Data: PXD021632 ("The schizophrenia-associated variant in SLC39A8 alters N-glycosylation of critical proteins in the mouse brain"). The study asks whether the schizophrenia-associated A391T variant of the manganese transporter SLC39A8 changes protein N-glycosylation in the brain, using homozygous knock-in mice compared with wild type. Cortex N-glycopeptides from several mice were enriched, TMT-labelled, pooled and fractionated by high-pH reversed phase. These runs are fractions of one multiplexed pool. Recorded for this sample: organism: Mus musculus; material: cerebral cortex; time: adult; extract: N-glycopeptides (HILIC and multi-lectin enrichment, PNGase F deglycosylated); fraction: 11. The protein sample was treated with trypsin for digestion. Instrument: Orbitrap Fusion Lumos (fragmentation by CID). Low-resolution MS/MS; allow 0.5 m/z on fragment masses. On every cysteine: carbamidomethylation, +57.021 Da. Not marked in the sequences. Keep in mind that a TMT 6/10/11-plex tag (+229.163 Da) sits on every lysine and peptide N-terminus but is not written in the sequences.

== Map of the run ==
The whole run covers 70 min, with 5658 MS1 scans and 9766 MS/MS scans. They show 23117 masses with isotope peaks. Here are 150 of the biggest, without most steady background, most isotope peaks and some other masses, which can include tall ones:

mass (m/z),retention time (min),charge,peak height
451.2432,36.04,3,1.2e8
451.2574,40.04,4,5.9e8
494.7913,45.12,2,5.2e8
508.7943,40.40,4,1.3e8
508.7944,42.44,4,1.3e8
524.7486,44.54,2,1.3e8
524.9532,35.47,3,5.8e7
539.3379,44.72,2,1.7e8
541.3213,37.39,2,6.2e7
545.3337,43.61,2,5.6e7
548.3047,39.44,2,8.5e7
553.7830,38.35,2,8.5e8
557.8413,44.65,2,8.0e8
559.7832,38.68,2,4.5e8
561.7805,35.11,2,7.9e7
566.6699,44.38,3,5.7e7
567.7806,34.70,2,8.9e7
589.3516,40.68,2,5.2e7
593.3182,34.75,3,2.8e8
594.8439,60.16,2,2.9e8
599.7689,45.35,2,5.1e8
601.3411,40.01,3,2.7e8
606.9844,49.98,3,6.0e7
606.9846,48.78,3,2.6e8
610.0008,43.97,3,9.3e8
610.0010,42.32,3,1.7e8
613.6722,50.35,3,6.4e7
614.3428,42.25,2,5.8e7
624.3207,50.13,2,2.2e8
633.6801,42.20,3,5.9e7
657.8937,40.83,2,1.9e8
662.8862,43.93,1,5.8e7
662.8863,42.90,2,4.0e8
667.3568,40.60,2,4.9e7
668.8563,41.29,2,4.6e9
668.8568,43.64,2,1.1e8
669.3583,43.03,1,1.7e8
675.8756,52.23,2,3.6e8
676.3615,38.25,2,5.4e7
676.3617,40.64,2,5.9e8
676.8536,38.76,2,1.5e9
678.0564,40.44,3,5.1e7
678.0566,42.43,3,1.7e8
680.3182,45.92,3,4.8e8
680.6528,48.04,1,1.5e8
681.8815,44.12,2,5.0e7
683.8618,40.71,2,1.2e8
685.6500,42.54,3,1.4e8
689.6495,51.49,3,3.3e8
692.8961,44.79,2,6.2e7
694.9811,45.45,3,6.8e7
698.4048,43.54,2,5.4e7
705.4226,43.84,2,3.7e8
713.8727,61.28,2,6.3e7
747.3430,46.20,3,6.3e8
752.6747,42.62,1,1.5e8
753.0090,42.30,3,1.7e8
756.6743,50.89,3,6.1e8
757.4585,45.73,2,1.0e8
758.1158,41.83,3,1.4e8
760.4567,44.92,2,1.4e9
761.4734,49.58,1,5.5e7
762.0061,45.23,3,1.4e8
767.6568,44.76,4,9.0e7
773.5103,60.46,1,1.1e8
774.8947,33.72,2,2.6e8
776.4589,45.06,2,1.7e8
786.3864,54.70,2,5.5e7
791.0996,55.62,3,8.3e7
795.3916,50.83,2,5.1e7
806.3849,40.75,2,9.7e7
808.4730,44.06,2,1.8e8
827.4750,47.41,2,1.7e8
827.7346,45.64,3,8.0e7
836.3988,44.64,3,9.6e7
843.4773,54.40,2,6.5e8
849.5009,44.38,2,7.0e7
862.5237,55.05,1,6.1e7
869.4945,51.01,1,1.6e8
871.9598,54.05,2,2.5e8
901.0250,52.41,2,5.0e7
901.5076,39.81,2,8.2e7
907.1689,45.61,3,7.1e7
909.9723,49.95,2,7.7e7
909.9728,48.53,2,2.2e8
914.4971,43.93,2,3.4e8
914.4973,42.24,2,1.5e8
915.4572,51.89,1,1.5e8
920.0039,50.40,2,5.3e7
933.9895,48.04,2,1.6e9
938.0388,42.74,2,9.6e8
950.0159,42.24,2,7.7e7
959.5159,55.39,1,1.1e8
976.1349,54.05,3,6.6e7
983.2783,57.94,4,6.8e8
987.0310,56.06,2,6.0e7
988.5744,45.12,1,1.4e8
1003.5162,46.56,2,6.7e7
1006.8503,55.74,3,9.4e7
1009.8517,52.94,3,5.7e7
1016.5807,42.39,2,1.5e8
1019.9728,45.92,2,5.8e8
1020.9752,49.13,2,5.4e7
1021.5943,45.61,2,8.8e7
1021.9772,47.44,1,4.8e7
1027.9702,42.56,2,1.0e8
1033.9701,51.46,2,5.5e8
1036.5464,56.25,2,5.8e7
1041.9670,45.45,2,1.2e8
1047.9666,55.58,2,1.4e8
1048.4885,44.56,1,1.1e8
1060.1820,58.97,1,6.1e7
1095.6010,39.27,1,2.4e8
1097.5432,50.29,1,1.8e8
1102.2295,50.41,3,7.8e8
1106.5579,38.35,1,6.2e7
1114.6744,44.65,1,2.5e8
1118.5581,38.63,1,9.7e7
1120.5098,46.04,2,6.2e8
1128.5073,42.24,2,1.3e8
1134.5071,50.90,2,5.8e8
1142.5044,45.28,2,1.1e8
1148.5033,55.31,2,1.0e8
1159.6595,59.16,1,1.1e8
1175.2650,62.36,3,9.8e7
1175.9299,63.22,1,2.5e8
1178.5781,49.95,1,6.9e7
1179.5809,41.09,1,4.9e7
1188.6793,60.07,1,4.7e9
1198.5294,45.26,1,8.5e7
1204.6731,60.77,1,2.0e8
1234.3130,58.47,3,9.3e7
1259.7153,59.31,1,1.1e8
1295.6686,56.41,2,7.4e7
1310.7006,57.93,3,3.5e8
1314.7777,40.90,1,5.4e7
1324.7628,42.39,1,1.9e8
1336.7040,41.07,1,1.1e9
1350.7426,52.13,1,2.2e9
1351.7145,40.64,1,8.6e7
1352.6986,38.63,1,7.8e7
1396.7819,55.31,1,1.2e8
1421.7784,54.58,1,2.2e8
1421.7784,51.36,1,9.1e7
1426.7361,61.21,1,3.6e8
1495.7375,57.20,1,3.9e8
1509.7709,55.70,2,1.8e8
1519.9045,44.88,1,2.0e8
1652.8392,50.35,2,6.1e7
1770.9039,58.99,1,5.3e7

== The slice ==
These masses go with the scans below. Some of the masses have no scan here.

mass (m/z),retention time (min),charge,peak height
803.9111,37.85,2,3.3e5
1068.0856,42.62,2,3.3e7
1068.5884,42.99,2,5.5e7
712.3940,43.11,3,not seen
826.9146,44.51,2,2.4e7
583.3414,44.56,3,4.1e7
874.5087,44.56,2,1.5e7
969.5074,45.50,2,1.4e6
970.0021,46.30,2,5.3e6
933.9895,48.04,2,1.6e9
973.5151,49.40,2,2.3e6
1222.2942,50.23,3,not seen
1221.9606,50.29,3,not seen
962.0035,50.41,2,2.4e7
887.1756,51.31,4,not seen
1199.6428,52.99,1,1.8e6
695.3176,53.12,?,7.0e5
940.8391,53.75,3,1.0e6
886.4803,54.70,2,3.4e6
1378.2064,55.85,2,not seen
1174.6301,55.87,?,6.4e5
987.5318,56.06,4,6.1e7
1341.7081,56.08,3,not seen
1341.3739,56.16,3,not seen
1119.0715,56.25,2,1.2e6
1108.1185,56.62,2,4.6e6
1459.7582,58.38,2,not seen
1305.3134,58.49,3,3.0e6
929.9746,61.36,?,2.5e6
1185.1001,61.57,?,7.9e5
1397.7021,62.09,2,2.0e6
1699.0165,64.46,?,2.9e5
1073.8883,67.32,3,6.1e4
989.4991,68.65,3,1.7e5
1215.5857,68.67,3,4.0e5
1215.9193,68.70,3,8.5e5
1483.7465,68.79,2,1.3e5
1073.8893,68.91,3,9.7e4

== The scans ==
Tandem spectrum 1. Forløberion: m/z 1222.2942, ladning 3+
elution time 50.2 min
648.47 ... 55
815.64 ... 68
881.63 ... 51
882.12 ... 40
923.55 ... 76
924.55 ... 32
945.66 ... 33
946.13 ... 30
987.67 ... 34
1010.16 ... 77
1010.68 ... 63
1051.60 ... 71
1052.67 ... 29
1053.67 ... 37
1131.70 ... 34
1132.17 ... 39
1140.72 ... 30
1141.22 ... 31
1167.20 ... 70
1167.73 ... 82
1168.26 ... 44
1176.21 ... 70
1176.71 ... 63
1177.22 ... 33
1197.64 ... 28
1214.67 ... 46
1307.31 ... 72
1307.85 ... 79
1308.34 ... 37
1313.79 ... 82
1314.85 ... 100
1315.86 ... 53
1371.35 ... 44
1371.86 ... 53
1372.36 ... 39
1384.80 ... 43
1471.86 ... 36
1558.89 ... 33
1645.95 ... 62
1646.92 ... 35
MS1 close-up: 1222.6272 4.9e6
Assignments: 648.47 = y4, 923.55 = y6, 1051.60 = y7, 1214.67 = y8, 1313.79 = y9, 1384.80 = y10, 1471.86 = y11, 1558.89 = y12, 1645.95 = y13, 815.64 = b3, 987.67 = b5, 1314.85 = b8, 881.63 = b12 2+, 945.66 = b13 2+, 1010.16 = b14 2+, 1053.67 = b15 2+, 1140.72 = b17 2+, 1307.31 = b20 2+, 1371.35 = b21 2+, 1197.64 = y8-NH3, 924.55 = y6 isotope, 1052.67 = y7 isotope, 1315.86 = b8 isotope, 1646.92 = y13 isotope
Match: KIDGDTIIFSNVQESSSAVYQCN[Deamidated]ASNK isolated at M+1 (very likely)

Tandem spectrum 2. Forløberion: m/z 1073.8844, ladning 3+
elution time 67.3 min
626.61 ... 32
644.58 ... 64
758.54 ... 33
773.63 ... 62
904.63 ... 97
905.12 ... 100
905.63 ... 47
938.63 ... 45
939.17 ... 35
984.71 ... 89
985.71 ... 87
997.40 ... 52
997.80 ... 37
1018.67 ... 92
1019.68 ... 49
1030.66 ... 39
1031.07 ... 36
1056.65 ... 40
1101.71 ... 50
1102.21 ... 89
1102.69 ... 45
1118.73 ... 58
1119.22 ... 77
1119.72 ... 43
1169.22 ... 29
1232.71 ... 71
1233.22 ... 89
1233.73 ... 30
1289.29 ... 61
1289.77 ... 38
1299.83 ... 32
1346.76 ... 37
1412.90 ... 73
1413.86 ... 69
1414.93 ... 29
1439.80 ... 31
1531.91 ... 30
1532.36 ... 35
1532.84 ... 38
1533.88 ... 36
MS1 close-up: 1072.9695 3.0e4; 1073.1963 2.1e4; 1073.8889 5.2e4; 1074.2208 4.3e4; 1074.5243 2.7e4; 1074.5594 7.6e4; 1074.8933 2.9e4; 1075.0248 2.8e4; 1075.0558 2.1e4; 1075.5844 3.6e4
Assignments: 984.71 = y8, 1299.83 = y11, 1412.90 = y12, 1101.71 = y17 2+, 644.58 = b4, 1018.67 = b7, 904.63 = b12 2+, 1118.73 = b16 2+, 1019.68 = b7 isotope, 1413.86 = y12 isotope
Match: LSVDCVN[Deamidated]KTESN[Deamidated]LSIDIAFAYPFR (toss-up)

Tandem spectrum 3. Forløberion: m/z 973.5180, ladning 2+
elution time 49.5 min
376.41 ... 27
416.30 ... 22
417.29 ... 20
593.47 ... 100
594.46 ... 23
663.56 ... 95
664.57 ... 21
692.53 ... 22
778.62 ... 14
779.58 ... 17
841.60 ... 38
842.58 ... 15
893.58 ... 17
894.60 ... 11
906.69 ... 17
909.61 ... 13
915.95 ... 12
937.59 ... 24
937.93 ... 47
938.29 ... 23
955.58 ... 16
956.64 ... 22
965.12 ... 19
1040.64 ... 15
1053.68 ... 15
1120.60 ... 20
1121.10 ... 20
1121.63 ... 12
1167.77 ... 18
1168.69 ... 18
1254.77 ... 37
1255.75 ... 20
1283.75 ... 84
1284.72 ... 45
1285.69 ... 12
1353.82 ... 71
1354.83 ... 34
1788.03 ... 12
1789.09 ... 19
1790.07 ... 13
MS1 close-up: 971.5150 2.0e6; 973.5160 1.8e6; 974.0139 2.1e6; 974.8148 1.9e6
Assignments: 376.41 = y1, 663.56 = y4, 778.62 = y5, 906.69 = y6, 1053.68 = y7, 1167.77 = y8, 1254.77 = y9, 1353.82 = y10, 593.47 = b3, 692.53 = b4, 779.58 = b5, 893.58 = b6, 1040.64 = b7, 1283.75 = b9, 594.46 = b3 isotope, 664.57 = y4 isotope, 894.60 = b6 isotope, 1255.75 = y9 isotope, 1284.72 = b9 isotope, 1354.83 = y10 isotope
Match: TFDVSNFQN[Deamidated]SSIK (near certain)

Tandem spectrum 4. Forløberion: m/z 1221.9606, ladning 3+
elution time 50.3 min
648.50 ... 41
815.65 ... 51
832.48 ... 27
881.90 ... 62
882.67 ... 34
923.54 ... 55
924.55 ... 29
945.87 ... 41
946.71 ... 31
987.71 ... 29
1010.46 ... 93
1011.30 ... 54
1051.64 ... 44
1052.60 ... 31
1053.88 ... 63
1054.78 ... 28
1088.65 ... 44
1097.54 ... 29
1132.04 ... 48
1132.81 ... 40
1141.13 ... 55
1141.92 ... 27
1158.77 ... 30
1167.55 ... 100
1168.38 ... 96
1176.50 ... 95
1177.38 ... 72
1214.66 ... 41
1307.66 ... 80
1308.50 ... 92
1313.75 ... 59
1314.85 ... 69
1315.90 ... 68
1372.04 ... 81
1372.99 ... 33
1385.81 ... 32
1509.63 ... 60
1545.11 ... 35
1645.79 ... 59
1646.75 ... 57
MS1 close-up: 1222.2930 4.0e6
Assignments: 648.50 = y4, 923.54 = y6, 1051.64 = y7, 1214.66 = y8, 1313.75 = y9, 1645.79 = y13, 815.65 = b3, 987.71 = b5, 1088.65 = b6, 1314.85 = b8, 945.87 = b13 2+, 1010.46 = b14 2+, 1053.88 = b15 2+, 1097.54 = b16 2+, 1176.50 = b18 2+, 1307.66 = b20 2+, 924.55 = y6 isotope, 1052.60 = y7 isotope, 1315.90 = b8 isotope, 1646.75 = y13 isotope
Match: KIDGDTIIFSNVQESSSAVYQCN[Deamidated]ASNK (likely); else KIDGDTIIFSN[Deamidated]VQESSSAVYQCNASNK (long shot); else KIDGDTIIFSNVQESSSAVYQCNASN[Deamidated]K (long shot)
The site of the modification is ambiguous.

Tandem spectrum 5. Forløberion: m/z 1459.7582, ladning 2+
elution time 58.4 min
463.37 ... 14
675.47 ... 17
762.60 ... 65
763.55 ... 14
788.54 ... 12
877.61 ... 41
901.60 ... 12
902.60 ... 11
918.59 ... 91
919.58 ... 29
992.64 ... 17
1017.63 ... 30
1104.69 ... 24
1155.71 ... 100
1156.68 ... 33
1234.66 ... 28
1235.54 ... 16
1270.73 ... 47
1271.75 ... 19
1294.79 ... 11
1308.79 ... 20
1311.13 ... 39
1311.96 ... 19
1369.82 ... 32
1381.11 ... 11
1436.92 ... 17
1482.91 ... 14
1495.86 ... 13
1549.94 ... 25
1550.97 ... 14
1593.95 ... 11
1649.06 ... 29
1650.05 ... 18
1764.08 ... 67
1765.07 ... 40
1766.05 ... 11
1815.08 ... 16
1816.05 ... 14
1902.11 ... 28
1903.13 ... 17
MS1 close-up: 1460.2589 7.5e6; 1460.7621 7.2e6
Assignments: 463.37 = y2, 762.60 = y5, 877.61 = y6, 992.64 = y7, 1155.71 = y8, 1270.73 = y9, 1369.82 = y10, 1482.91 = y11, 1815.08 = y14, 1902.11 = y15, 918.59 = b7, 1017.63 = b8, 1104.69 = b9, 1308.79 = b11, 1436.92 = b12, 1549.94 = b13, 1649.06 = b14, 1764.08 = b15, 1593.95 = y12-NH3, 901.60 = b7-NH3, 675.47 = b4 or y4, 763.55 = y5 isotope, 919.58 = b7 isotope, 1156.68 = y8 isotope, 1271.75 = y9 isotope, 1550.97 = b13 isotope, 1650.05 = b14 isotope, 1765.07 = b15 isotope, 1816.05 = y14 isotope, 1903.13 = y15 isotope
Match: IQFGGAN[Deamidated]VSGFQIVDYDDSLVSK (likely); else IQ[Deamidated]FGGANVSGFQIVDYDDSLVSK (long shot)
The site of the modification is ambiguous.

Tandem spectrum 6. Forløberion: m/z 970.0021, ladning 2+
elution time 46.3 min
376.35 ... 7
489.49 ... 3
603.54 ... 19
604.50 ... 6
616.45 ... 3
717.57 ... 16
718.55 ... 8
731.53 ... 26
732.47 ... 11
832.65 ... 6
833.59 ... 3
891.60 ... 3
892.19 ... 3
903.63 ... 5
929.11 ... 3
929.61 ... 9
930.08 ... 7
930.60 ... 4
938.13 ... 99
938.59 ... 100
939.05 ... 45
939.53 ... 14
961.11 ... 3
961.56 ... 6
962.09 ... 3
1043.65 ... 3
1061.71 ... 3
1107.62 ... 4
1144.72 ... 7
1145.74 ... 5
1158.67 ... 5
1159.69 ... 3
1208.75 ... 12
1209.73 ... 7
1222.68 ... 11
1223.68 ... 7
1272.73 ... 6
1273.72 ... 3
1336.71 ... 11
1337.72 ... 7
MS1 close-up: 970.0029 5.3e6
Assignments: 376.35 = y1, 489.49 = y2, 603.54 = y3, 717.57 = y4, 832.65 = y5, 903.63 = y6, 1061.71 = y8, 1208.75 = y9, 616.45 = b3, 731.53 = b4, 1107.62 = b8, 1222.68 = b9, 1336.71 = b10, 1043.65 = y8-H2O, 961.11 = p-H2O 2+, 604.50 = y3 isotope, 718.55 = y4 isotope, 732.47 = b4 isotope, 833.59 = y5 isotope, 1209.73 = y9 isotope, 1223.68 = b9 isotope, 1337.72 = b10 isotope
Match: SLWN[Deamidated]M[Oxidation]SAAN[Deamidated]NNIK (very likely); else SLWN[Deamidated]M[Oxidation]SAANN[Deamidated]NIK (long shot)
The site of the modification is ambiguous.

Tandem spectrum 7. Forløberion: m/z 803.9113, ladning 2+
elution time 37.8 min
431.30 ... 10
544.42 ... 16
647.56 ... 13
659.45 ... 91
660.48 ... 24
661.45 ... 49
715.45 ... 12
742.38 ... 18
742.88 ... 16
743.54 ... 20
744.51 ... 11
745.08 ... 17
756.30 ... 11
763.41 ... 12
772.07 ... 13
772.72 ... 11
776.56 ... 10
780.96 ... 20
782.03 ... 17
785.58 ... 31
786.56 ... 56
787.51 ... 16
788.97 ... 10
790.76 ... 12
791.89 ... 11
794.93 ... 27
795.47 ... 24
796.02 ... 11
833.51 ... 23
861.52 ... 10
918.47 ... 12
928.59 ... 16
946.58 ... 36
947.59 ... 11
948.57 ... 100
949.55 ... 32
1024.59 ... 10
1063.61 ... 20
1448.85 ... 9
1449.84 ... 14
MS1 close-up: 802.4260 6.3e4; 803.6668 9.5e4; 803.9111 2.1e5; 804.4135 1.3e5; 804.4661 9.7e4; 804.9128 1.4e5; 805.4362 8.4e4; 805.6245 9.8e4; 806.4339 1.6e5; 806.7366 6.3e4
Assignments: 661.45 = y7, 861.52 = y9, 948.57 = y10, 1063.61 = y11, 431.30 = b2, 544.42 = b3, 659.45 = b4, 833.51 = b6, 946.58 = b7, 928.59 = b7-H2O, 794.93 = p-H2O 2+, 660.48 = b4 isotope, 947.59 = b7 isotope, 949.55 = y10 isotope
Match: SNIDSSIPSGSTGR (very likely)

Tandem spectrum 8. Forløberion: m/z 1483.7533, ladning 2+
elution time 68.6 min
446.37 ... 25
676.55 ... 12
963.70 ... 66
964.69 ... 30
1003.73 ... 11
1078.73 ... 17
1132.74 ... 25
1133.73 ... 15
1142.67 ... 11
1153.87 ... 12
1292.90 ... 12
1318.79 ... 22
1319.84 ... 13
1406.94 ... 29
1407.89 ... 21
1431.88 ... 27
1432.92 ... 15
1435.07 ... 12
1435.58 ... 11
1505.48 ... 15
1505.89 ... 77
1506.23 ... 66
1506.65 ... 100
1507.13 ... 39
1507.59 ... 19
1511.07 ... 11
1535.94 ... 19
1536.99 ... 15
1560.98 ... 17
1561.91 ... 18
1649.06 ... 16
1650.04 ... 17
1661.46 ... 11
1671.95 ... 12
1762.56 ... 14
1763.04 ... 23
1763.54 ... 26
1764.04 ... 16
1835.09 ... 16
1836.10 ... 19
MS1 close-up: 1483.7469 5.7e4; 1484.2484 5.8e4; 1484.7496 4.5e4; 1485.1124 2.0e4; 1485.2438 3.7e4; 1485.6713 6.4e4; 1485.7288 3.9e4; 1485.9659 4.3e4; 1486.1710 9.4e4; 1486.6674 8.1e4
Assignments: 676.55 = y3, 963.70 = y6, 1078.73 = y7, 1292.90 = y9, 1406.94 = y10, 1535.94 = y11, 1649.06 = y12, 1835.09 = y13, 446.37 = b2, 1003.73 = b7, 1132.74 = b8, 1318.79 = b9, 1431.88 = b10, 1560.98 = b11, 964.69 = y6 isotope, 1133.73 = b8 isotope, 1319.84 = b9 isotope, 1407.89 = y10 isotope, 1432.92 = b10 isotope, 1536.99 = y11 isotope, 1561.91 = b11 isotope, 1650.04 = y12 isotope, 1836.10 = y13 isotope
Match: TDPANQFEWLENTLN[Deamidated]SSLWNK (very likely); else TDPANQFEWLENTLNSSLWN[Deamidated]K (long shot)
The site of the modification is ambiguous.

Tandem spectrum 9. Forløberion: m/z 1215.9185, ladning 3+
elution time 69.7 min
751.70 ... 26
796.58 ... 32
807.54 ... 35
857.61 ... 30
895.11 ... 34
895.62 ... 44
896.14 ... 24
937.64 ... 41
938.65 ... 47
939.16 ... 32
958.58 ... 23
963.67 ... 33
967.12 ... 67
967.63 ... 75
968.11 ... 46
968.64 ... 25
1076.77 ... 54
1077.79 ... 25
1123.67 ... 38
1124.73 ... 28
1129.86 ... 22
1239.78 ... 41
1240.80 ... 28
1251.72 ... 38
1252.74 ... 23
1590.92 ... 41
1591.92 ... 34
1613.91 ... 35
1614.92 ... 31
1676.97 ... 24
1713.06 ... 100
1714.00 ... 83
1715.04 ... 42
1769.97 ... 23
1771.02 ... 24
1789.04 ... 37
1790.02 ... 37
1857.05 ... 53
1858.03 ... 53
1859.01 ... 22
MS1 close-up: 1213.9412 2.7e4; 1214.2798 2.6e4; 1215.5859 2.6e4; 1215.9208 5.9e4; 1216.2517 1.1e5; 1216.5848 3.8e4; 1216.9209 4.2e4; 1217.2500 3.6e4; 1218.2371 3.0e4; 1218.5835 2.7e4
Assignments: 751.70 = y6, 937.64 = y7, 1123.67 = y8, 1251.72 = y9, 1590.92 = y12, 1789.04 = y14, 895.11 = y14 2+, 938.65 = y15 2+, 967.12 = y16 2+, 963.67 = b7, 1239.78 = b9, 1613.91 = b12, 1713.06 = b13, 1769.97 = b14, 1857.05 = b15, 1076.77 = b8 or b18 2+, 1124.73 = y8 isotope, 1240.80 = b9 isotope, 1252.74 = y9 isotope, 1591.92 = y12 isotope, 1614.92 = b12 isotope, 1714.00 = b13 isotope, 1771.02 = b14 isotope, 1790.02 = y14 isotope, 1858.03 = b15 isotope
Match: LTGDAFELYCDVVGSPTPEIQWWYAEVNR isolated at M+1 (likely); else LTGDAFELYCDVVGSPTPEIQ[Deamidated]WWYAEVNR (long shot)
The 1 Da shift has two readings: isotope or deamidation.

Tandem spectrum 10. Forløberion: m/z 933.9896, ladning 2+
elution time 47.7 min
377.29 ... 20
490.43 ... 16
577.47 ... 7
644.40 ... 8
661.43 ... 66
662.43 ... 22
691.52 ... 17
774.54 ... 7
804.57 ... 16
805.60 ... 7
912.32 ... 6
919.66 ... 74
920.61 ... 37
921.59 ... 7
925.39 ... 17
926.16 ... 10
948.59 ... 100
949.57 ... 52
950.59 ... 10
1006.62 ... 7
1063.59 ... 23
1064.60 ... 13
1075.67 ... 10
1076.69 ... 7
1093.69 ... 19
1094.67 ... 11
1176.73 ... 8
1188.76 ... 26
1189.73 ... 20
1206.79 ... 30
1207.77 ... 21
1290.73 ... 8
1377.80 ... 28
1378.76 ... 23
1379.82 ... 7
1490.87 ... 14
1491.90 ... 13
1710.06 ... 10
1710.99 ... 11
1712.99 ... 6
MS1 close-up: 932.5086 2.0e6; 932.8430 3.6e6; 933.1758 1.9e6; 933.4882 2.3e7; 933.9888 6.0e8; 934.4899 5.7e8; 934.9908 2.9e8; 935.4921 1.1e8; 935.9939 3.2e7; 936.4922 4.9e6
Against scan 7, this peptide measures about 260.16 Da heavier. Recurring here: that scan's y7, y10 and y11. Moved by the same mass: scan 7's b2 to 691.52 (b4 here), b3 to 804.57 (b5 here), b4 to 919.66 (b6 here), b6 to 1093.69 (b8 here), b7 to 1206.79 (b9 here).
Assignments: 661.43 = y7, 774.54 = y8, 948.59 = y10, 1063.59 = y11, 1176.73 = y12, 1290.73 = y13, 1377.80 = y14, 1490.87 = y15, 377.29 = b1, 490.43 = b2, 577.47 = b3, 691.52 = b4, 804.57 = b5, 919.66 = b6, 1006.62 = b7, 1093.69 = b8, 1206.79 = b9, 644.40 = y7-NH3, 1075.67 = b8-H2O, 1188.76 = b9-H2O, 925.39 = p-H2O 2+, 662.43 = y7 isotope, 805.60 = b5 isotope, 920.61 = b6 isotope, 949.57 = y10 isotope, 1064.60 = y11 isotope, 1094.67 = b8 isotope, 1207.77 = b9 isotope, 1378.76 = y14 isotope, 1491.90 = y15 isotope
Match: FISNIDSSIPSGSTGR (near certain)

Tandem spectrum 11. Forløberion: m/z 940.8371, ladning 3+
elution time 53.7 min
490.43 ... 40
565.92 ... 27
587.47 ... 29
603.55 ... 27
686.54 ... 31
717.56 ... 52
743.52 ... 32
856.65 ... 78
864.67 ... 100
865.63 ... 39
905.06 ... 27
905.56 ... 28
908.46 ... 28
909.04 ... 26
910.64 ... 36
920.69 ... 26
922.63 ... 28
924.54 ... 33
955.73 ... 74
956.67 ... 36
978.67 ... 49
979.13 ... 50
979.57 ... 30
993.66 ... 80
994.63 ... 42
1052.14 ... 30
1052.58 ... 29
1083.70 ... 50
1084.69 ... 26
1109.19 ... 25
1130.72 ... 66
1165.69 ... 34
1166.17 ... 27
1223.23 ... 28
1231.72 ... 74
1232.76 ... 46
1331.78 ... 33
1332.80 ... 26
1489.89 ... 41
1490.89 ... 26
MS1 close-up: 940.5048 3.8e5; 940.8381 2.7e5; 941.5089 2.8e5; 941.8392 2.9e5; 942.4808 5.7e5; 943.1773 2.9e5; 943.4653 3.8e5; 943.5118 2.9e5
Assignments: 490.43 = y2, 603.55 = y3, 717.56 = y4, 864.67 = y5, 993.66 = y6, 1130.72 = y7, 565.92 = y7 2+, 1231.72 = y8, 587.47 = b3, 686.54 = b4, 743.52 = b5, 856.65 = b6, 955.73 = b7, 1083.70 = b8, 1489.89 = b12, 978.67 = b16 2+, 1052.14 = b17 2+, 1109.19 = b18 2+, 1165.69 = b19 2+, 905.06 = b15-H2O 2+, 865.63 = y5 isotope, 956.67 = b7 isotope, 994.63 = y6 isotope, 1084.69 = b8 isotope, 1232.76 = y8 isotope, 1490.89 = b12 isotope
Match: QTQVGIVQYGAN[Deamidated]VTHEFNLNK isolated at M+1 (likely); else QTQVGIVQ[Deamidated]YGAN[Deamidated]VTHEFNLNK (long shot)

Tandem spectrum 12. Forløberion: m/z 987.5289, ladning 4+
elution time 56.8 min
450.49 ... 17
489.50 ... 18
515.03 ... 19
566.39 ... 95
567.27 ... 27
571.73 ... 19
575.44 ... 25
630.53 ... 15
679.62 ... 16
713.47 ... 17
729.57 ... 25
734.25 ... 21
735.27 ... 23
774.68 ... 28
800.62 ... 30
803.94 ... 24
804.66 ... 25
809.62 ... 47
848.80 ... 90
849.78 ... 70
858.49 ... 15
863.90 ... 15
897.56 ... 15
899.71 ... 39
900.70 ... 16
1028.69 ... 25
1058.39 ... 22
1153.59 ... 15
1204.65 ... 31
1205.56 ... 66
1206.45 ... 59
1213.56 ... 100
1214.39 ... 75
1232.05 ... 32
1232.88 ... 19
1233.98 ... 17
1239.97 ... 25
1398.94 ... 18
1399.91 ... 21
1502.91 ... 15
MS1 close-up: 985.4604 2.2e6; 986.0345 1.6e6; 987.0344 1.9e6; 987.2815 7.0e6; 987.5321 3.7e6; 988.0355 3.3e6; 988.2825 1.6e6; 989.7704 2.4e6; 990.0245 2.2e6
Assignments: 804.66 = y5, 1502.91 = y9, 713.47 = b5-NH3, 1213.56 = b22-H2O 2+
Match: DATNVGDEGGFAPNILENSEALELVKEAIDK isolated at M+1 (toss-up)

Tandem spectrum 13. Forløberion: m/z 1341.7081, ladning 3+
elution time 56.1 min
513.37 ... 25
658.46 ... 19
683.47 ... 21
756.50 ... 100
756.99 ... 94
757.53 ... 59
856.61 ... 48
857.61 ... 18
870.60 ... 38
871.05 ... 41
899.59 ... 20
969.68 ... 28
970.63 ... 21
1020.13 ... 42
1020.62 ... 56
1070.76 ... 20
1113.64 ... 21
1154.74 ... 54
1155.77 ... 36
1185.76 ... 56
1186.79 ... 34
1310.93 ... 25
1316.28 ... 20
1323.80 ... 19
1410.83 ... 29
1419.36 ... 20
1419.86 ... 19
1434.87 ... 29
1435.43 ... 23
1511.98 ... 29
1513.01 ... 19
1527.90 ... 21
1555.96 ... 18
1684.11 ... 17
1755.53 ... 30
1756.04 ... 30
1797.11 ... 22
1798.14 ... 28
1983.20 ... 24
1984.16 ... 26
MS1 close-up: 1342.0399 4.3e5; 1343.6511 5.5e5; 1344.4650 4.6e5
Assignments: 513.37 = y5, 683.47 = y7, 899.59 = y9, 1154.74 = y12, 1511.98 = y13, 756.50 = y13 2+, 870.60 = y15 2+, 1020.13 = y18 2+, 1419.36 = y24 2+, 658.46 = b5, 856.61 = b7, 969.68 = b8, 1070.76 = b9, 1185.76 = b10, 1798.14 = b15, 1434.87 = b22 2+, 1755.53 = b29 2+, 857.61 = b7 isotope, 1155.77 = y12 isotope, 1186.79 = b10 isotope, 1513.01 = y13 isotope
Match: TAGAQVVLTDQ[Deamidated]ELQLWPSDLDKPSASEGLPPGSR isolated at M+1 (very likely)

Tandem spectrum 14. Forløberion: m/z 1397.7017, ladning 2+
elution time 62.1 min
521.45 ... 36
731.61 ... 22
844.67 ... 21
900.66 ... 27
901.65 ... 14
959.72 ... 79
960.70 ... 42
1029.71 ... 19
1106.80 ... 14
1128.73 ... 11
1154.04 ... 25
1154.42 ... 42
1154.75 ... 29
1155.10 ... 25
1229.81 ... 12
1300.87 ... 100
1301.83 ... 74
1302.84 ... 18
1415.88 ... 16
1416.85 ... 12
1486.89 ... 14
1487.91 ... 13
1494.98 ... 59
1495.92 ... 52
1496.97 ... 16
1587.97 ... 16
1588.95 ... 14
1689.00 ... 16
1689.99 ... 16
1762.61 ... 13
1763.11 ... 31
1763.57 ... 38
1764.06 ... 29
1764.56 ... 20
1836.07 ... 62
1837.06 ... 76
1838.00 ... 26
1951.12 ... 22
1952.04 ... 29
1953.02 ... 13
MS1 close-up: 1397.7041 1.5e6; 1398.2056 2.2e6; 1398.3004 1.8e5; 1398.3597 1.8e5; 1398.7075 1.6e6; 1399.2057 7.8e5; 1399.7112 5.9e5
Assignments: 900.66 = y7, 1029.71 = y8, 1128.73 = y9, 1229.81 = y10, 1300.87 = y11, 1415.88 = y12, 1486.89 = y13, 1587.97 = y14, 1689.00 = y15, 1836.07 = y16, 1951.12 = y17, 521.45 = b2, 731.61 = b4, 844.67 = b5, 959.72 = b6, 1106.80 = b7, 1494.98 = b11, 901.65 = y7 isotope, 960.70 = b6 isotope, 1301.83 = y11 isotope, 1416.85 = y12 isotope, 1487.91 = y13 isotope, 1495.92 = b11 isotope, 1588.95 = y14 isotope, 1689.99 = y15 isotope, 1837.06 = y16 isotope, 1952.04 = y17 isotope
Match: QYPIIN[Deamidated]FTTADATVESYTNFIR (near certain)

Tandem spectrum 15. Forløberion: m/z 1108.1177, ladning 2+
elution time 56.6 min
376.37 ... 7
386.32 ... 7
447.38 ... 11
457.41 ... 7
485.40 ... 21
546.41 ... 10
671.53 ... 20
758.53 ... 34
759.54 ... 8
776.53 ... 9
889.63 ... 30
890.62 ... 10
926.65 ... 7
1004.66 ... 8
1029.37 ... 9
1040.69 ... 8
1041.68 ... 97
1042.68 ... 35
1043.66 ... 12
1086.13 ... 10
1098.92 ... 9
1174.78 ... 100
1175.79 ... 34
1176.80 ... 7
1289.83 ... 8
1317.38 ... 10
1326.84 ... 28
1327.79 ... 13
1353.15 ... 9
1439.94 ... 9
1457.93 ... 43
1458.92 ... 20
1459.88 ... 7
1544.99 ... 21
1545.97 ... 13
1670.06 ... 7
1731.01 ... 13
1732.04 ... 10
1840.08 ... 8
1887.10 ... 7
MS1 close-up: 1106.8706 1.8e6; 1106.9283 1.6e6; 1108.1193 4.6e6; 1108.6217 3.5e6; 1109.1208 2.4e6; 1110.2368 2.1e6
Assignments: 376.37 = y1, 447.38 = y2, 546.41 = y3, 776.53 = y5, 889.63 = y6, 1004.66 = y7, 1174.78 = y9, 1289.83 = y10, 1457.93 = y12, 1544.99 = y13, 1731.01 = y14, 1887.10 = y16, 386.32 = b2, 485.40 = b3, 671.53 = b4, 758.53 = b5, 926.65 = b7, 1041.68 = b8, 1326.84 = b11, 1439.94 = b12, 1670.06 = b14, 1840.08 = b16, 457.41 = a3, 890.62 = y6 isotope, 1042.68 = b8 isotope, 1175.79 = y9 isotope, 1327.79 = b11 isotope, 1458.92 = y12 isotope, 1545.97 = y13 isotope, 1732.04 = y14 isotope
Match: VGVWSPADGLN[Deamidated]ITEVAK (near certain)

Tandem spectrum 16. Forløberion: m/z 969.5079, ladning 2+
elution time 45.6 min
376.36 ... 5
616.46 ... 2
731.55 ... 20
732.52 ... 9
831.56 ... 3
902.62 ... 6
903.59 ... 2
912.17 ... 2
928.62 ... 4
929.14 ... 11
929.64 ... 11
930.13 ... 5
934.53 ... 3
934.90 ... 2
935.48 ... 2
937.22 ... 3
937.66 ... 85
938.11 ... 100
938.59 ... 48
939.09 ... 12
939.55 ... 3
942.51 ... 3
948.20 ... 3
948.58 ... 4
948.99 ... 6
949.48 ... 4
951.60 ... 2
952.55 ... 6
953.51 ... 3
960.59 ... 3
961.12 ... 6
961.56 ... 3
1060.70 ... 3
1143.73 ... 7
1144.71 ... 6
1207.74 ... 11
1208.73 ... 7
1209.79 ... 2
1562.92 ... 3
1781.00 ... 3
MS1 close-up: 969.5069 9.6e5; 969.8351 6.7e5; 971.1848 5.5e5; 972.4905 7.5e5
Relative to scan 6, the neutral mass is about 0.99 Da lighter. Shared peaks include that scan's b3, b4 and y1.
Assignments: 376.36 = y1, 831.56 = y5, 902.62 = y6, 1060.70 = y8, 1207.74 = y9, 616.46 = b3, 731.55 = b4, 1562.92 = b12, 948.58 = b6-NH3, 960.59 = p-H2O 2+, 732.52 = b4 isotope, 903.59 = y6 isotope, 1208.73 = y9 isotope
Match: SLWN[Deamidated]M[Oxidation]SAANNNIK (likely)

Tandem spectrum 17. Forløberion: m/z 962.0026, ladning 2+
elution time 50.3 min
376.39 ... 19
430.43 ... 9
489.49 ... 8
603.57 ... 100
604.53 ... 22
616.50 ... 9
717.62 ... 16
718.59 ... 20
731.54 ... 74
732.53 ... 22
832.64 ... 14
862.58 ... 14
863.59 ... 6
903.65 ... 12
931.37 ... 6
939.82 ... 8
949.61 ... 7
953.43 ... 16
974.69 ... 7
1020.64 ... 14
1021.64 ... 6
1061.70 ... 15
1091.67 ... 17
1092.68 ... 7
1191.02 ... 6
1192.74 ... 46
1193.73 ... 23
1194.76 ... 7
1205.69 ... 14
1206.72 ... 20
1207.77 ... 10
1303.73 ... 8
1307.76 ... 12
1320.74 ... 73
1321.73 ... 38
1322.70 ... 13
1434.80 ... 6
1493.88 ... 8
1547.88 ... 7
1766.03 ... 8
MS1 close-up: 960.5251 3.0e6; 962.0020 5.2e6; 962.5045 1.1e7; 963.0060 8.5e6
Compared with scan 6, the neutral mass is about 16.00 Da lighter. The peaks in common include that scan's b3, b4, y1, y2, y3, y5, y6 and y8. Shifted by that mass: scan 6's b8 to 1091.67, b10 to 1320.74, y9 to 1192.74.
Assignments: 376.39 = y1, 489.49 = y2, 603.57 = y3, 718.59 = y4, 832.64 = y5, 903.65 = y6, 974.69 = y7, 1061.70 = y8, 1192.74 = y9, 1307.76 = y10, 1493.88 = y11, 430.43 = b2, 616.50 = b3, 731.54 = b4, 862.58 = b5, 949.61 = b6, 1020.64 = b7, 1091.67 = b8, 1205.69 = b9, 1320.74 = b10, 1434.80 = b11, 1547.88 = b12, 1303.73 = b10-NH3, 953.43 = p-H2O 2+, 604.53 = y3 isotope, 732.53 = b4 isotope, 863.59 = b5 isotope, 1021.64 = b7 isotope, 1092.68 = b8 isotope, 1193.73 = y9 isotope, 1321.73 = b10 isotope
Match: SLWN[Deamidated]MSAANN[Deamidated]NIK (very likely); else SLWN[Deamidated]MSAANNN[Deamidated]IK (long shot)
The site of the modification is ambiguous.

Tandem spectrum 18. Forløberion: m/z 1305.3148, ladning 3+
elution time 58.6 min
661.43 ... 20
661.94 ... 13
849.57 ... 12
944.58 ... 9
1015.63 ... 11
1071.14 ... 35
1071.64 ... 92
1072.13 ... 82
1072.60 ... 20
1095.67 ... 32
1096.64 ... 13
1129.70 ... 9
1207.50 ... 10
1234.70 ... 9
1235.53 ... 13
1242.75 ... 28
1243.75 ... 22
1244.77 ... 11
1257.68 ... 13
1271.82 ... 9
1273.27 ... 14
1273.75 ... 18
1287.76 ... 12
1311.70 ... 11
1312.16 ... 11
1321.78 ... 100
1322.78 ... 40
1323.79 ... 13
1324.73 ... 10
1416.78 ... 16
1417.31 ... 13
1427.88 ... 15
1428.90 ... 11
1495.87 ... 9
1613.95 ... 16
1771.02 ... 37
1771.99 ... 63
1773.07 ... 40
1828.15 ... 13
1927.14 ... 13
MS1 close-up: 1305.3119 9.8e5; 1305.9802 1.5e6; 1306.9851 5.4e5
Assignments: 1095.67 = y7, 1321.78 = y9, 661.43 = y9 2+, 944.58 = b7, 1015.63 = b8, 1129.70 = b9, 1242.75 = b10, 1427.88 = b12, 1613.95 = b14, 1828.15 = b16, 1927.14 = b17, 1234.70 = y20-H2O 2+, 1287.76 = b23-H2O 2+, 1271.82 = a11, 1096.64 = y7 isotope, 1322.78 = y9 isotope, 1428.90 = b12 isotope
Match: QSIVN[Deamidated]ATANLGQSVTLVCDADGFPEPTM[Oxidation]SWTK isolated at M+1 (very likely)

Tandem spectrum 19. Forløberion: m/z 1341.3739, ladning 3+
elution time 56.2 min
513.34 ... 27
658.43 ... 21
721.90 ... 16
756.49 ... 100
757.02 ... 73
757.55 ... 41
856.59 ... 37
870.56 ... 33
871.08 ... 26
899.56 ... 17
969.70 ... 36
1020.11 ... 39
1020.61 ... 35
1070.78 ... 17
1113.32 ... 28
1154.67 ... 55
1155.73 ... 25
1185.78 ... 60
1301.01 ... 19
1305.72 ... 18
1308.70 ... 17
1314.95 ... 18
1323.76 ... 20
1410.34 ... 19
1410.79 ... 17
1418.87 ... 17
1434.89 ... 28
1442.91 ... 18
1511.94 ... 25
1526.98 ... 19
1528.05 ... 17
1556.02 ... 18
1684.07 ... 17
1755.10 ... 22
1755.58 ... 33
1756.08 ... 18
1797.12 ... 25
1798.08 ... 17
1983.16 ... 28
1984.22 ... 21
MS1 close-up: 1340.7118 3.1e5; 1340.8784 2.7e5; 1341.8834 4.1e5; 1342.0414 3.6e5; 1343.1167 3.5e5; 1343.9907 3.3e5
Assignments: 513.34 = y5, 899.56 = y9, 1154.67 = y12, 1511.94 = y13, 756.49 = y13 2+, 870.56 = y15 2+, 1020.11 = y18 2+, 1113.32 = y19 2+, 1418.87 = y24 2+, 1526.98 = y26 2+, 658.43 = b5, 856.59 = b7, 969.70 = b8, 1070.78 = b9, 1185.78 = b10, 1442.91 = b12, 1556.02 = b13, 1684.07 = b14, 1797.12 = b15, 1983.16 = b16, 1755.10 = b29 2+, 1155.73 = y12 isotope, 1798.08 = b15 isotope, 1984.22 = b16 isotope
Match: TAGAQVVLTDQELQLWPSDLDKPSASEGLPPGSR isolated at M+1 (likely); else TAGAQVVLTDQELQ[Deamidated]LWPSDLDKPSASEGLPPGSR (long shot)
The 1 Da shift has two readings: isotope or deamidation.

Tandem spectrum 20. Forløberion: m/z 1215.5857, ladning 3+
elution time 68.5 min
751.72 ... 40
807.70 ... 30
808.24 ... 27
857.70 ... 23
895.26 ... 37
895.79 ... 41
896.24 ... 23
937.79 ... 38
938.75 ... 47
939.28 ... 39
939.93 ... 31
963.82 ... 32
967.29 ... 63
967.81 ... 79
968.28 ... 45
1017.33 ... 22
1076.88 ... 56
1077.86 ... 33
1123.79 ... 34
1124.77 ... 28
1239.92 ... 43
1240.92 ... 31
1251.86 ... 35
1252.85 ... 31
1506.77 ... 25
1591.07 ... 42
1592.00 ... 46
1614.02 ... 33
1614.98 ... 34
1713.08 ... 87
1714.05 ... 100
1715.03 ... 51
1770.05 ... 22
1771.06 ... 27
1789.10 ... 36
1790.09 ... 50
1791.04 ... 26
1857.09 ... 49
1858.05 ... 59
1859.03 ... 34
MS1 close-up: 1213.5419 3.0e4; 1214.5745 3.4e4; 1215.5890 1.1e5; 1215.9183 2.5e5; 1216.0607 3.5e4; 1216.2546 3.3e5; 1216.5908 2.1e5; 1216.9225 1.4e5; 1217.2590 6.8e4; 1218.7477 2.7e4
Assignments: 751.72 = y6, 937.79 = y7, 1123.79 = y8, 1251.86 = y9, 1591.07 = y12, 1789.10 = y14, 895.26 = y14 2+, 938.75 = y15 2+, 967.29 = y16 2+, 963.82 = b7, 1239.92 = b9, 1614.02 = b12, 807.70 = b12 2+, 1713.08 = b13, 1770.05 = b14, 1857.09 = b15, 1771.06 = y14-H2O, 1076.88 = b8 or b18 2+, 1124.77 = y8 isotope, 1240.92 = b9 isotope, 1252.85 = y9 isotope, 1592.00 = y12 isotope, 1614.98 = b12 isotope, 1714.05 = b13 isotope, 1858.05 = b15 isotope
Match: LTGDAFELYCDVVGSPTPEIQWWYAEVNR (very likely)

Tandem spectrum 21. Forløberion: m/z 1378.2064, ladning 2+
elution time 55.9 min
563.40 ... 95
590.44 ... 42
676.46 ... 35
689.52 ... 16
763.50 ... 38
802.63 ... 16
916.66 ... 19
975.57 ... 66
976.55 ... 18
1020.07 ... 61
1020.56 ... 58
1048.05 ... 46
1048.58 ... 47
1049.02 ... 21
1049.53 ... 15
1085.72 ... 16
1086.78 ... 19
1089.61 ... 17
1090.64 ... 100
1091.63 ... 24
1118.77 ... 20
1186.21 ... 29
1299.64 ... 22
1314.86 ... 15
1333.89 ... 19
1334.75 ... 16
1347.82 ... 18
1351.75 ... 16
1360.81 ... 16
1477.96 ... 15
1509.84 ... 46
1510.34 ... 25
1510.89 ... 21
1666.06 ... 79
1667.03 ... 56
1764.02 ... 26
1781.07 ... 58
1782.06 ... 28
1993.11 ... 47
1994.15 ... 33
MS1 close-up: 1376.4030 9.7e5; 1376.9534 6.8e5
Assignments: 590.44 = y3, 689.52 = y4, 802.63 = y5, 916.66 = y6, 1086.78 = y8, 1333.89 = y10, 1477.96 = y12, 1666.06 = y14, 1781.07 = y15, 1993.11 = y17, 563.40 = b3, 676.46 = b4, 763.50 = b5, 975.57 = b7, 1090.64 = b8, 1509.84 = b13, 1764.02 = y15-NH3, 1347.82 = b11-H2O, 976.55 = b7 isotope, 1091.63 = b8 isotope, 1334.75 = y10 isotope, 1667.03 = y14 isotope, 1782.06 = y15 isotope, 1994.15 = y17 isotope
Match: AFN[Deamidated]ISPN[Deamidated]DTSSGSCGINLVTLK (very likely)

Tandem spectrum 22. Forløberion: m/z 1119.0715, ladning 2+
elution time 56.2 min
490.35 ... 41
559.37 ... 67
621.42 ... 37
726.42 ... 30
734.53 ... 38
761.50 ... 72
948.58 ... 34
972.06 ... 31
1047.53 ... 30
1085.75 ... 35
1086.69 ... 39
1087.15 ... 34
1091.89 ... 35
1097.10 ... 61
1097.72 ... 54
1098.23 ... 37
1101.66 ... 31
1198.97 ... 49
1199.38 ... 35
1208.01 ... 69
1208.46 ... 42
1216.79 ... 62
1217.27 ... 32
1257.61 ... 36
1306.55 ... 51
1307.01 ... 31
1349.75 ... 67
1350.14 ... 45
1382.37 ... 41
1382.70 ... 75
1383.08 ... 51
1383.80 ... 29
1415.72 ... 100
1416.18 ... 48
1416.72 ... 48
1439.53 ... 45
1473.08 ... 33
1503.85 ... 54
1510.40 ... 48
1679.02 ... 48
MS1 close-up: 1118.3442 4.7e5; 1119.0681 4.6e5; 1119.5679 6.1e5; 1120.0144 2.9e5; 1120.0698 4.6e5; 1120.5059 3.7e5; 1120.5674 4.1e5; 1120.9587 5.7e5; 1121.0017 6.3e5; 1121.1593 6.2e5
Assignments: 559.37 = y5, 1503.85 = y15, 490.35 = b2, 621.42 = b3, 734.53 = b4, 1679.02 = b14
Match: LFMLGSQN[Deamidated]GSQGLDLEAAR (toss-up); else LFMLGSQ[Deamidated]NGSQGLDLEAAR (long shot)
The site of the modification is ambiguous.

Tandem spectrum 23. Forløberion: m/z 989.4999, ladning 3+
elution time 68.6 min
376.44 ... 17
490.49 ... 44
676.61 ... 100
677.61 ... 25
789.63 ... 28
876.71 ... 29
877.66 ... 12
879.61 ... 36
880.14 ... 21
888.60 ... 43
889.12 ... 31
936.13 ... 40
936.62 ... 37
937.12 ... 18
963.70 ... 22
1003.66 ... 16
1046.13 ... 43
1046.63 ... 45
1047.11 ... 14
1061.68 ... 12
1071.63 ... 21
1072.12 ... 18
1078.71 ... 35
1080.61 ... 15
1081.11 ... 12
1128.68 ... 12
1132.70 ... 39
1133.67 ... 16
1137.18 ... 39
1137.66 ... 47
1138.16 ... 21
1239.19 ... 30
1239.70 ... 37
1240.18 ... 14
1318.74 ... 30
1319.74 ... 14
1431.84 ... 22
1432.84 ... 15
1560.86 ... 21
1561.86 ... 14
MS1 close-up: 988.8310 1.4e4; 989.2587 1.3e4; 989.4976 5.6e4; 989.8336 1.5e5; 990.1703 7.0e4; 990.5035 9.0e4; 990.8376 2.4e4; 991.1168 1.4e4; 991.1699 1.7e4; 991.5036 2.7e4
Same neutral mass as scan 8, at another charge and at about the same time. The peaks in common include that scan's b7, b8, b10, b11, y3, y6 and y7.
Assignments: 376.44 = y1, 490.49 = y2, 676.61 = y3, 789.63 = y4, 876.71 = y5, 963.70 = y6, 1078.71 = y7, 1003.66 = b7, 1132.70 = b8, 1431.84 = b10, 1560.86 = b11, 888.60 = b13 2+, 1046.13 = b16 2+, 1239.19 = b19 2+, 1061.68 = y7-NH3, 879.61 = b13-H2O 2+, 936.13 = b14-H2O 2+, 1080.61 = b17-H2O 2+, 1137.18 = b18-H2O 2+, 1318.74 = b9 or y20 2+, 677.61 = y3 isotope, 877.66 = y5 isotope, 1133.67 = b8 isotope, 1432.84 = b10 isotope, 1561.86 = b11 isotope
Match: TDPANQFEWLENTLN[Deamidated]SSLWNK (very likely)

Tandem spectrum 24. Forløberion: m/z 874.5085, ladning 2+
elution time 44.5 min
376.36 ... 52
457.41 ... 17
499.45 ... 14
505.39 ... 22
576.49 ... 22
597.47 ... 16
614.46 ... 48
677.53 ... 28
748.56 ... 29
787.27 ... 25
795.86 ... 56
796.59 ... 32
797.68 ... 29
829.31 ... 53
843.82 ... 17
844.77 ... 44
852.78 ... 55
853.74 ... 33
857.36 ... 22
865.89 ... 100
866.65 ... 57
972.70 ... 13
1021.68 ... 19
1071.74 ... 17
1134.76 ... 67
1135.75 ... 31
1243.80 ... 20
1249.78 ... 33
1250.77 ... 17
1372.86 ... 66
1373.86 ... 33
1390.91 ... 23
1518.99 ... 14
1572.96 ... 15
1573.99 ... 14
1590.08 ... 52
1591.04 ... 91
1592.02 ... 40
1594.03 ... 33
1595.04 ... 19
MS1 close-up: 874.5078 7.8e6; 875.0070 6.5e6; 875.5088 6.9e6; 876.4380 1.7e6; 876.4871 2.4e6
Assignments: 376.36 = y1, 505.39 = y2, 576.49 = y3, 677.53 = y4, 748.56 = y5, 1021.68 = y7, 1134.76 = y8, 1249.78 = y9, 499.45 = b2, 614.46 = b3, 1071.74 = b7, 1243.80 = b9, 1372.86 = b10, 597.47 = b3-NH3, 972.70 = a6, 865.89 = p-H2O 2+, 1135.75 = y8 isotope, 1250.77 = y9 isotope, 1373.86 = b10 isotope
Match: LRN[Deamidated]ICIATAEK (near certain)

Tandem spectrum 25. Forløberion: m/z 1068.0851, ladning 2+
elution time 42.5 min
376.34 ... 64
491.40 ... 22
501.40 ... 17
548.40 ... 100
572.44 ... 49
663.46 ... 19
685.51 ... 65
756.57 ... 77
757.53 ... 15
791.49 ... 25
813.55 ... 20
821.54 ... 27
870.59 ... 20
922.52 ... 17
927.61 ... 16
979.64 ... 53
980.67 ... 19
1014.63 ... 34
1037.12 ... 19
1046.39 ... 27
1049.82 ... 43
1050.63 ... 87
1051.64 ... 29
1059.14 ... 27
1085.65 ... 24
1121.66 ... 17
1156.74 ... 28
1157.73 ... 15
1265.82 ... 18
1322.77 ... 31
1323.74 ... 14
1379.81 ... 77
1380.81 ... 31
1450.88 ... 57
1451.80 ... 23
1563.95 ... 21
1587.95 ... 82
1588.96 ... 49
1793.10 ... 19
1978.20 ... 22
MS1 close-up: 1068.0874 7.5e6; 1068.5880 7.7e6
Assignments: 376.34 = y1, 548.40 = y3, 663.46 = y4, 821.54 = y6, 922.52 = y7, 979.64 = y8, 1050.63 = y9, 1121.66 = y10, 1265.82 = y12, 1322.77 = y13, 1379.81 = y14, 1450.88 = y15, 1563.95 = y16, 1793.10 = y19, 501.40 = b3, 572.44 = b4, 685.51 = b5, 756.57 = b6, 813.55 = b7, 870.59 = b8, 927.61 = b9, 1014.63 = b10, 1085.65 = b11, 1156.74 = b12, 1587.95 = b17, 1059.14 = p-H2O 2+, 757.53 = b6 isotope, 980.67 = y8 isotope, 1051.64 = y9 isotope, 1157.73 = b12 isotope, 1323.74 = y13 isotope, 1380.81 = y14 isotope, 1451.80 = y15 isotope, 1588.96 = b17 isotope
Match: LTGALAGGGSAAGTSAN[Deamidated]ATK (near certain)

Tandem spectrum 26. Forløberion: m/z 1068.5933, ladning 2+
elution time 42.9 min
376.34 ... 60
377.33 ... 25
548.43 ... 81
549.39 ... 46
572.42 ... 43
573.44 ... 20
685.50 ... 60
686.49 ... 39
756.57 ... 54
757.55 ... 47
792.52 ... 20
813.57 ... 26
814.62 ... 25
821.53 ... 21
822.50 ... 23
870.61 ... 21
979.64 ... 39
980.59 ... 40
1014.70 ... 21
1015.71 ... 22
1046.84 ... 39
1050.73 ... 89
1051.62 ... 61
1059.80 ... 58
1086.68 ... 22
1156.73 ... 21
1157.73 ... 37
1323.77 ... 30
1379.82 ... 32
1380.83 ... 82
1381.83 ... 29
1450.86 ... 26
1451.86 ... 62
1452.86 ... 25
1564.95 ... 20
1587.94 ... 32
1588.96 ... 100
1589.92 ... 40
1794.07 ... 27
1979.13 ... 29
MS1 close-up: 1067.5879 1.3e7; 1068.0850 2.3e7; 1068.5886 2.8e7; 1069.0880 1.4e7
Assignments: 376.34 = y1, 548.43 = y3, 821.53 = y6, 979.64 = y8, 1050.73 = y9, 1379.82 = y14, 1450.86 = y15, 572.42 = b4, 685.50 = b5, 756.57 = b6, 813.57 = b7, 870.61 = b8, 1014.70 = b10, 1156.73 = b12, 1587.94 = b17, 573.44 = b4 isotope, 1051.62 = y9 isotope
Match: LTGALAGGGSAAGTSAN[Deamidated]ATK isolated at M+1 (very likely)

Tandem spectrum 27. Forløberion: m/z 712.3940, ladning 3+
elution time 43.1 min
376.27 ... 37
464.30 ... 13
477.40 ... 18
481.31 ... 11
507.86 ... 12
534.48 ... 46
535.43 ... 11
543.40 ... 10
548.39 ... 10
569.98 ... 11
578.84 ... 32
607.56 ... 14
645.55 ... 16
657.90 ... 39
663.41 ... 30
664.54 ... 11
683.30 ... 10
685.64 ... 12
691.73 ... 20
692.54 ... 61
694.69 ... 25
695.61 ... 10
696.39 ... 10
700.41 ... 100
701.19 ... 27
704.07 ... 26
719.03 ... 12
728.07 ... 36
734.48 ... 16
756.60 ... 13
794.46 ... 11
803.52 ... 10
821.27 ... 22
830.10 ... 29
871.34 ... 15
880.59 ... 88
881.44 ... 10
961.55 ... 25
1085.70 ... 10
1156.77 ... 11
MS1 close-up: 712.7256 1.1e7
The same neutral mass as scan 25, at another charge. Recurring here: scan 25's b5, b6, b11, b12, y1, y3 and y4.
Assignments: 376.27 = y1, 477.40 = y2, 548.39 = y3, 663.41 = y4, 734.48 = y5, 685.64 = b5, 756.60 = b6, 507.86 = b10 2+, 1085.70 = b11, 543.40 = b11 2+, 1156.77 = b12, 578.84 = b12 2+, 607.56 = b13 2+, 657.90 = b14 2+, 794.46 = b17 2+, 830.10 = b18 2+, 880.59 = b19 2+, 803.52 = y6-H2O, 961.55 = y8-H2O, 534.48 = b11-H2O 2+, 569.98 = b12-H2O 2+, 692.54 = b15-H2O 2+, 728.07 = b16-H2O 2+, 664.54 = y4 isotope
Match: LTGALAGGGSAAGTSAN[Deamidated]ATK (near certain)

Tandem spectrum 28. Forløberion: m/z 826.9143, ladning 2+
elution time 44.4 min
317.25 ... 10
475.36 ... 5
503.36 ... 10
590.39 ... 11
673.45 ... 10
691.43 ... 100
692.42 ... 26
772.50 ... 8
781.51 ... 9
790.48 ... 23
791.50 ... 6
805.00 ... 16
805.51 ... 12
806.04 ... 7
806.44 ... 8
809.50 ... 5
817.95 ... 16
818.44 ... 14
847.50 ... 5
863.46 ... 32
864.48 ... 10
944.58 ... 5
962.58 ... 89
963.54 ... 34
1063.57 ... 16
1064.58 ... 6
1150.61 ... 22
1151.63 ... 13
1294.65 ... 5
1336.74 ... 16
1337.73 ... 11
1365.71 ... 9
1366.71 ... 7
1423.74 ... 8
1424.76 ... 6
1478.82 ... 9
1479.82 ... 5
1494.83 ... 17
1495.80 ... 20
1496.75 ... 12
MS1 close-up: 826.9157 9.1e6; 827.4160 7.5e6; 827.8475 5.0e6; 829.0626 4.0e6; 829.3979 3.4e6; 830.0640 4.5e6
Assignments: 863.46 = y8, 962.58 = y9, 1063.57 = y10, 1150.61 = y11, 1336.74 = y12, 317.25 = b1, 503.36 = b2, 590.39 = b3, 790.48 = b5, 847.50 = b6, 1294.65 = b10, 1365.71 = b11, 1478.82 = b12, 772.50 = b5-H2O, 475.36 = a2, 673.45 = b4-H2O or y6-H2O, 691.43 = y6 or b4, 817.95 = p-H2O 2+, 791.50 = b5 isotope, 864.48 = y8 isotope, 963.54 = y9 isotope, 1064.58 = y10 isotope, 1151.63 = y11 isotope, 1337.73 = y12 isotope, 1366.71 = b11 isotope, 1479.82 = b12 isotope
Match: SWSTVGN[Deamidated]CTAALR (toss-up)

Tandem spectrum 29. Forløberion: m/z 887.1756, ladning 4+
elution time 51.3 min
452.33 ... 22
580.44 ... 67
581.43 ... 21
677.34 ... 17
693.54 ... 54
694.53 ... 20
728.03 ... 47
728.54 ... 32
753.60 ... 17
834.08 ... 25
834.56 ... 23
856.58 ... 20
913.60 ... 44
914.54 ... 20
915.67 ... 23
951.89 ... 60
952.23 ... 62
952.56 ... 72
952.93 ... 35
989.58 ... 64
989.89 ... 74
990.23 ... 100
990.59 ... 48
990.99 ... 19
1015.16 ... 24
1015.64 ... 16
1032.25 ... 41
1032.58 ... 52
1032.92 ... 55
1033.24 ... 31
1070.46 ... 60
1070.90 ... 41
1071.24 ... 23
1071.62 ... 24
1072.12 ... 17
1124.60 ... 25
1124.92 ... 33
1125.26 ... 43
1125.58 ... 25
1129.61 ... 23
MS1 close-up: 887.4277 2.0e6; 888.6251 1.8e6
Assignments: 452.33 = y3, 580.44 = y4, 693.54 = y5, 856.58 = y6, 913.60 = y7, 1129.61 = y9, 728.03 = b10 2+, 834.08 = b12 2+, 1015.16 = b15 2+, 677.34 = b15 3+, 989.58 = b23 3+, 1032.25 = b24 3+, 1124.60 = b26 3+, 581.43 = y4 isotope, 694.53 = y5 isotope, 914.54 = y7 isotope
Match: LRPHFLSVCDPDFSQINCSEGYIQNYR isolated at M+1 (likely)

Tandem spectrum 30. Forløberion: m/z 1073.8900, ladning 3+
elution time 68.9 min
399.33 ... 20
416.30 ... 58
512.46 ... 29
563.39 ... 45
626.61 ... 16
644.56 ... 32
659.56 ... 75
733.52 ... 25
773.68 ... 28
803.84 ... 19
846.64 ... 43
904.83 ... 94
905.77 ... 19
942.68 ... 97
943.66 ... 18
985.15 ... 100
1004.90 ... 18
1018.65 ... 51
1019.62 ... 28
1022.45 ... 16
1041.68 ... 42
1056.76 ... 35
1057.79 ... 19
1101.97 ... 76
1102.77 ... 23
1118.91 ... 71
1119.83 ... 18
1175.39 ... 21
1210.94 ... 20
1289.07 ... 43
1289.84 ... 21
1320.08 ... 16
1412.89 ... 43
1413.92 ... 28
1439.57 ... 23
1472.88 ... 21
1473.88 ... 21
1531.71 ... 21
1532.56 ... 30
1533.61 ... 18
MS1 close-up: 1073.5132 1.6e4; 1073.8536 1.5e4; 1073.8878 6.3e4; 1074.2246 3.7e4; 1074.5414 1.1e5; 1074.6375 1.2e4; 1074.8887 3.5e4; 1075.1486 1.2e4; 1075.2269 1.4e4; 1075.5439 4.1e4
Assignments: 1412.89 = y12, 1101.97 = y17 2+, 1289.07 = y20 2+, 1439.57 = y23 2+, 644.56 = b4, 1018.65 = b7, 803.84 = b10 2+, 904.83 = b12 2+, 1004.90 = b14 2+, 1118.91 = b16 2+, 1175.39 = b17 2+, 1210.94 = b18 2+, 1320.08 = b20 2+, 626.61 = b4-H2O, 1019.62 = b7 isotope, 1413.92 = y12 isotope
Match: LSVDCVN[Deamidated]KTESN[Deamidated]LSIDIAFAYPFR (very likely)

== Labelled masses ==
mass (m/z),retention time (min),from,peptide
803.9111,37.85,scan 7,SNIDSSIPSGSTGR
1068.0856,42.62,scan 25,LTGALAGGGSAAGTSAN[Deamidated]ATK
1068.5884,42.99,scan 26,LTGALAGGGSAAGTSAN[Deamidated]ATK isolated at M+1
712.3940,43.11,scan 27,LTGALAGGGSAAGTSAN[Deamidated]ATK
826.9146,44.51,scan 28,SWSTVGN[Deamidated]CTAALR (uncertain)
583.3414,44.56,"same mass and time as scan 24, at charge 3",LRN[Deamidated]ICIATAEK
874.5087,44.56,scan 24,LRN[Deamidated]ICIATAEK
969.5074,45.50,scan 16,SLWN[Deamidated]M[Oxidation]SAANNNIK (uncertain)
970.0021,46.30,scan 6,SLWN[Deamidated]M[Oxidation]SAAN[Deamidated]NNIK (site uncertain)
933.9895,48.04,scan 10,FISNIDSSIPSGSTGR
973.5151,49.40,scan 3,TFDVSNFQN[Deamidated]SSIK
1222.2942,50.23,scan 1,KIDGDTIIFSNVQESSSAVYQCN[Deamidated]ASNK isolated at M+1
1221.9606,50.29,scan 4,KIDGDTIIFSNVQESSSAVYQCN[Deamidated]ASNK (site uncertain)
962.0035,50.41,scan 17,SLWN[Deamidated]MSAANN[Deamidated]NIK (site uncertain)
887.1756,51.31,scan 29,LRPHFLSVCDPDFSQINCSEGYIQNYR isolated at M+1 (uncertain)
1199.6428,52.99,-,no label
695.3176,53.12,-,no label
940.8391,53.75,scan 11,QTQVGIVQYGAN[Deamidated]VTHEFNLNK isolated at M+1 (modification uncertain)
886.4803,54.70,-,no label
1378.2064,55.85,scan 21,AFN[Deamidated]ISPN[Deamidated]DTSSGSCGINLVTLK
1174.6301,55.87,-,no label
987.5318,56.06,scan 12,DATNVGDEGGFAPNILENSEALELVKEAIDK isolated at M+1 (uncertain)
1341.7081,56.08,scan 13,TAGAQVVLTDQ[Deamidated]ELQLWPSDLDKPSASEGLPPGSR isolated at M+1
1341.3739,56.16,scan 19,TAGAQVVLTDQELQLWPSDLDKPSASEGLPPGSR isolated at M+1 (uncertain)
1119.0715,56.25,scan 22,LFMLGSQN[Deamidated]GSQGLDLEAAR (only a guess)
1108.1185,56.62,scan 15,VGVWSPADGLN[Deamidated]ITEVAK
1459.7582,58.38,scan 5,IQFGGAN[Deamidated]VSGFQIVDYDDSLVSK (site uncertain)
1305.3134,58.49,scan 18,QSIVN[Deamidated]ATANLGQSVTLVCDADGFPEPTM[Oxidation]SWTK isolated at M+1
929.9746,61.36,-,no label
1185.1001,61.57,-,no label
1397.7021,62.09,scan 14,QYPIIN[Deamidated]FTTADATVESYTNFIR
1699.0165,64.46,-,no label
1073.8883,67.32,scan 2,LSVDCVN[Deamidated]KTESN[Deamidated]LSIDIAFAYPFR (uncertain)
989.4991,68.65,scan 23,TDPANQFEWLENTLN[Deamidated]SSLWNK
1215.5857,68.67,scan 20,LTGDAFELYCDVVGSPTPEIQWWYAEVNR
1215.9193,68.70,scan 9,LTGDAFELYCDVVGSPTPEIQWWYAEVNR isolated at M+1 (uncertain)
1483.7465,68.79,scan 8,TDPANQFEWLENTLN[Deamidated]SSLWNK (site uncertain)
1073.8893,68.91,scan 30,LSVDCVN[Deamidated]KTESN[Deamidated]LSIDIAFAYPFR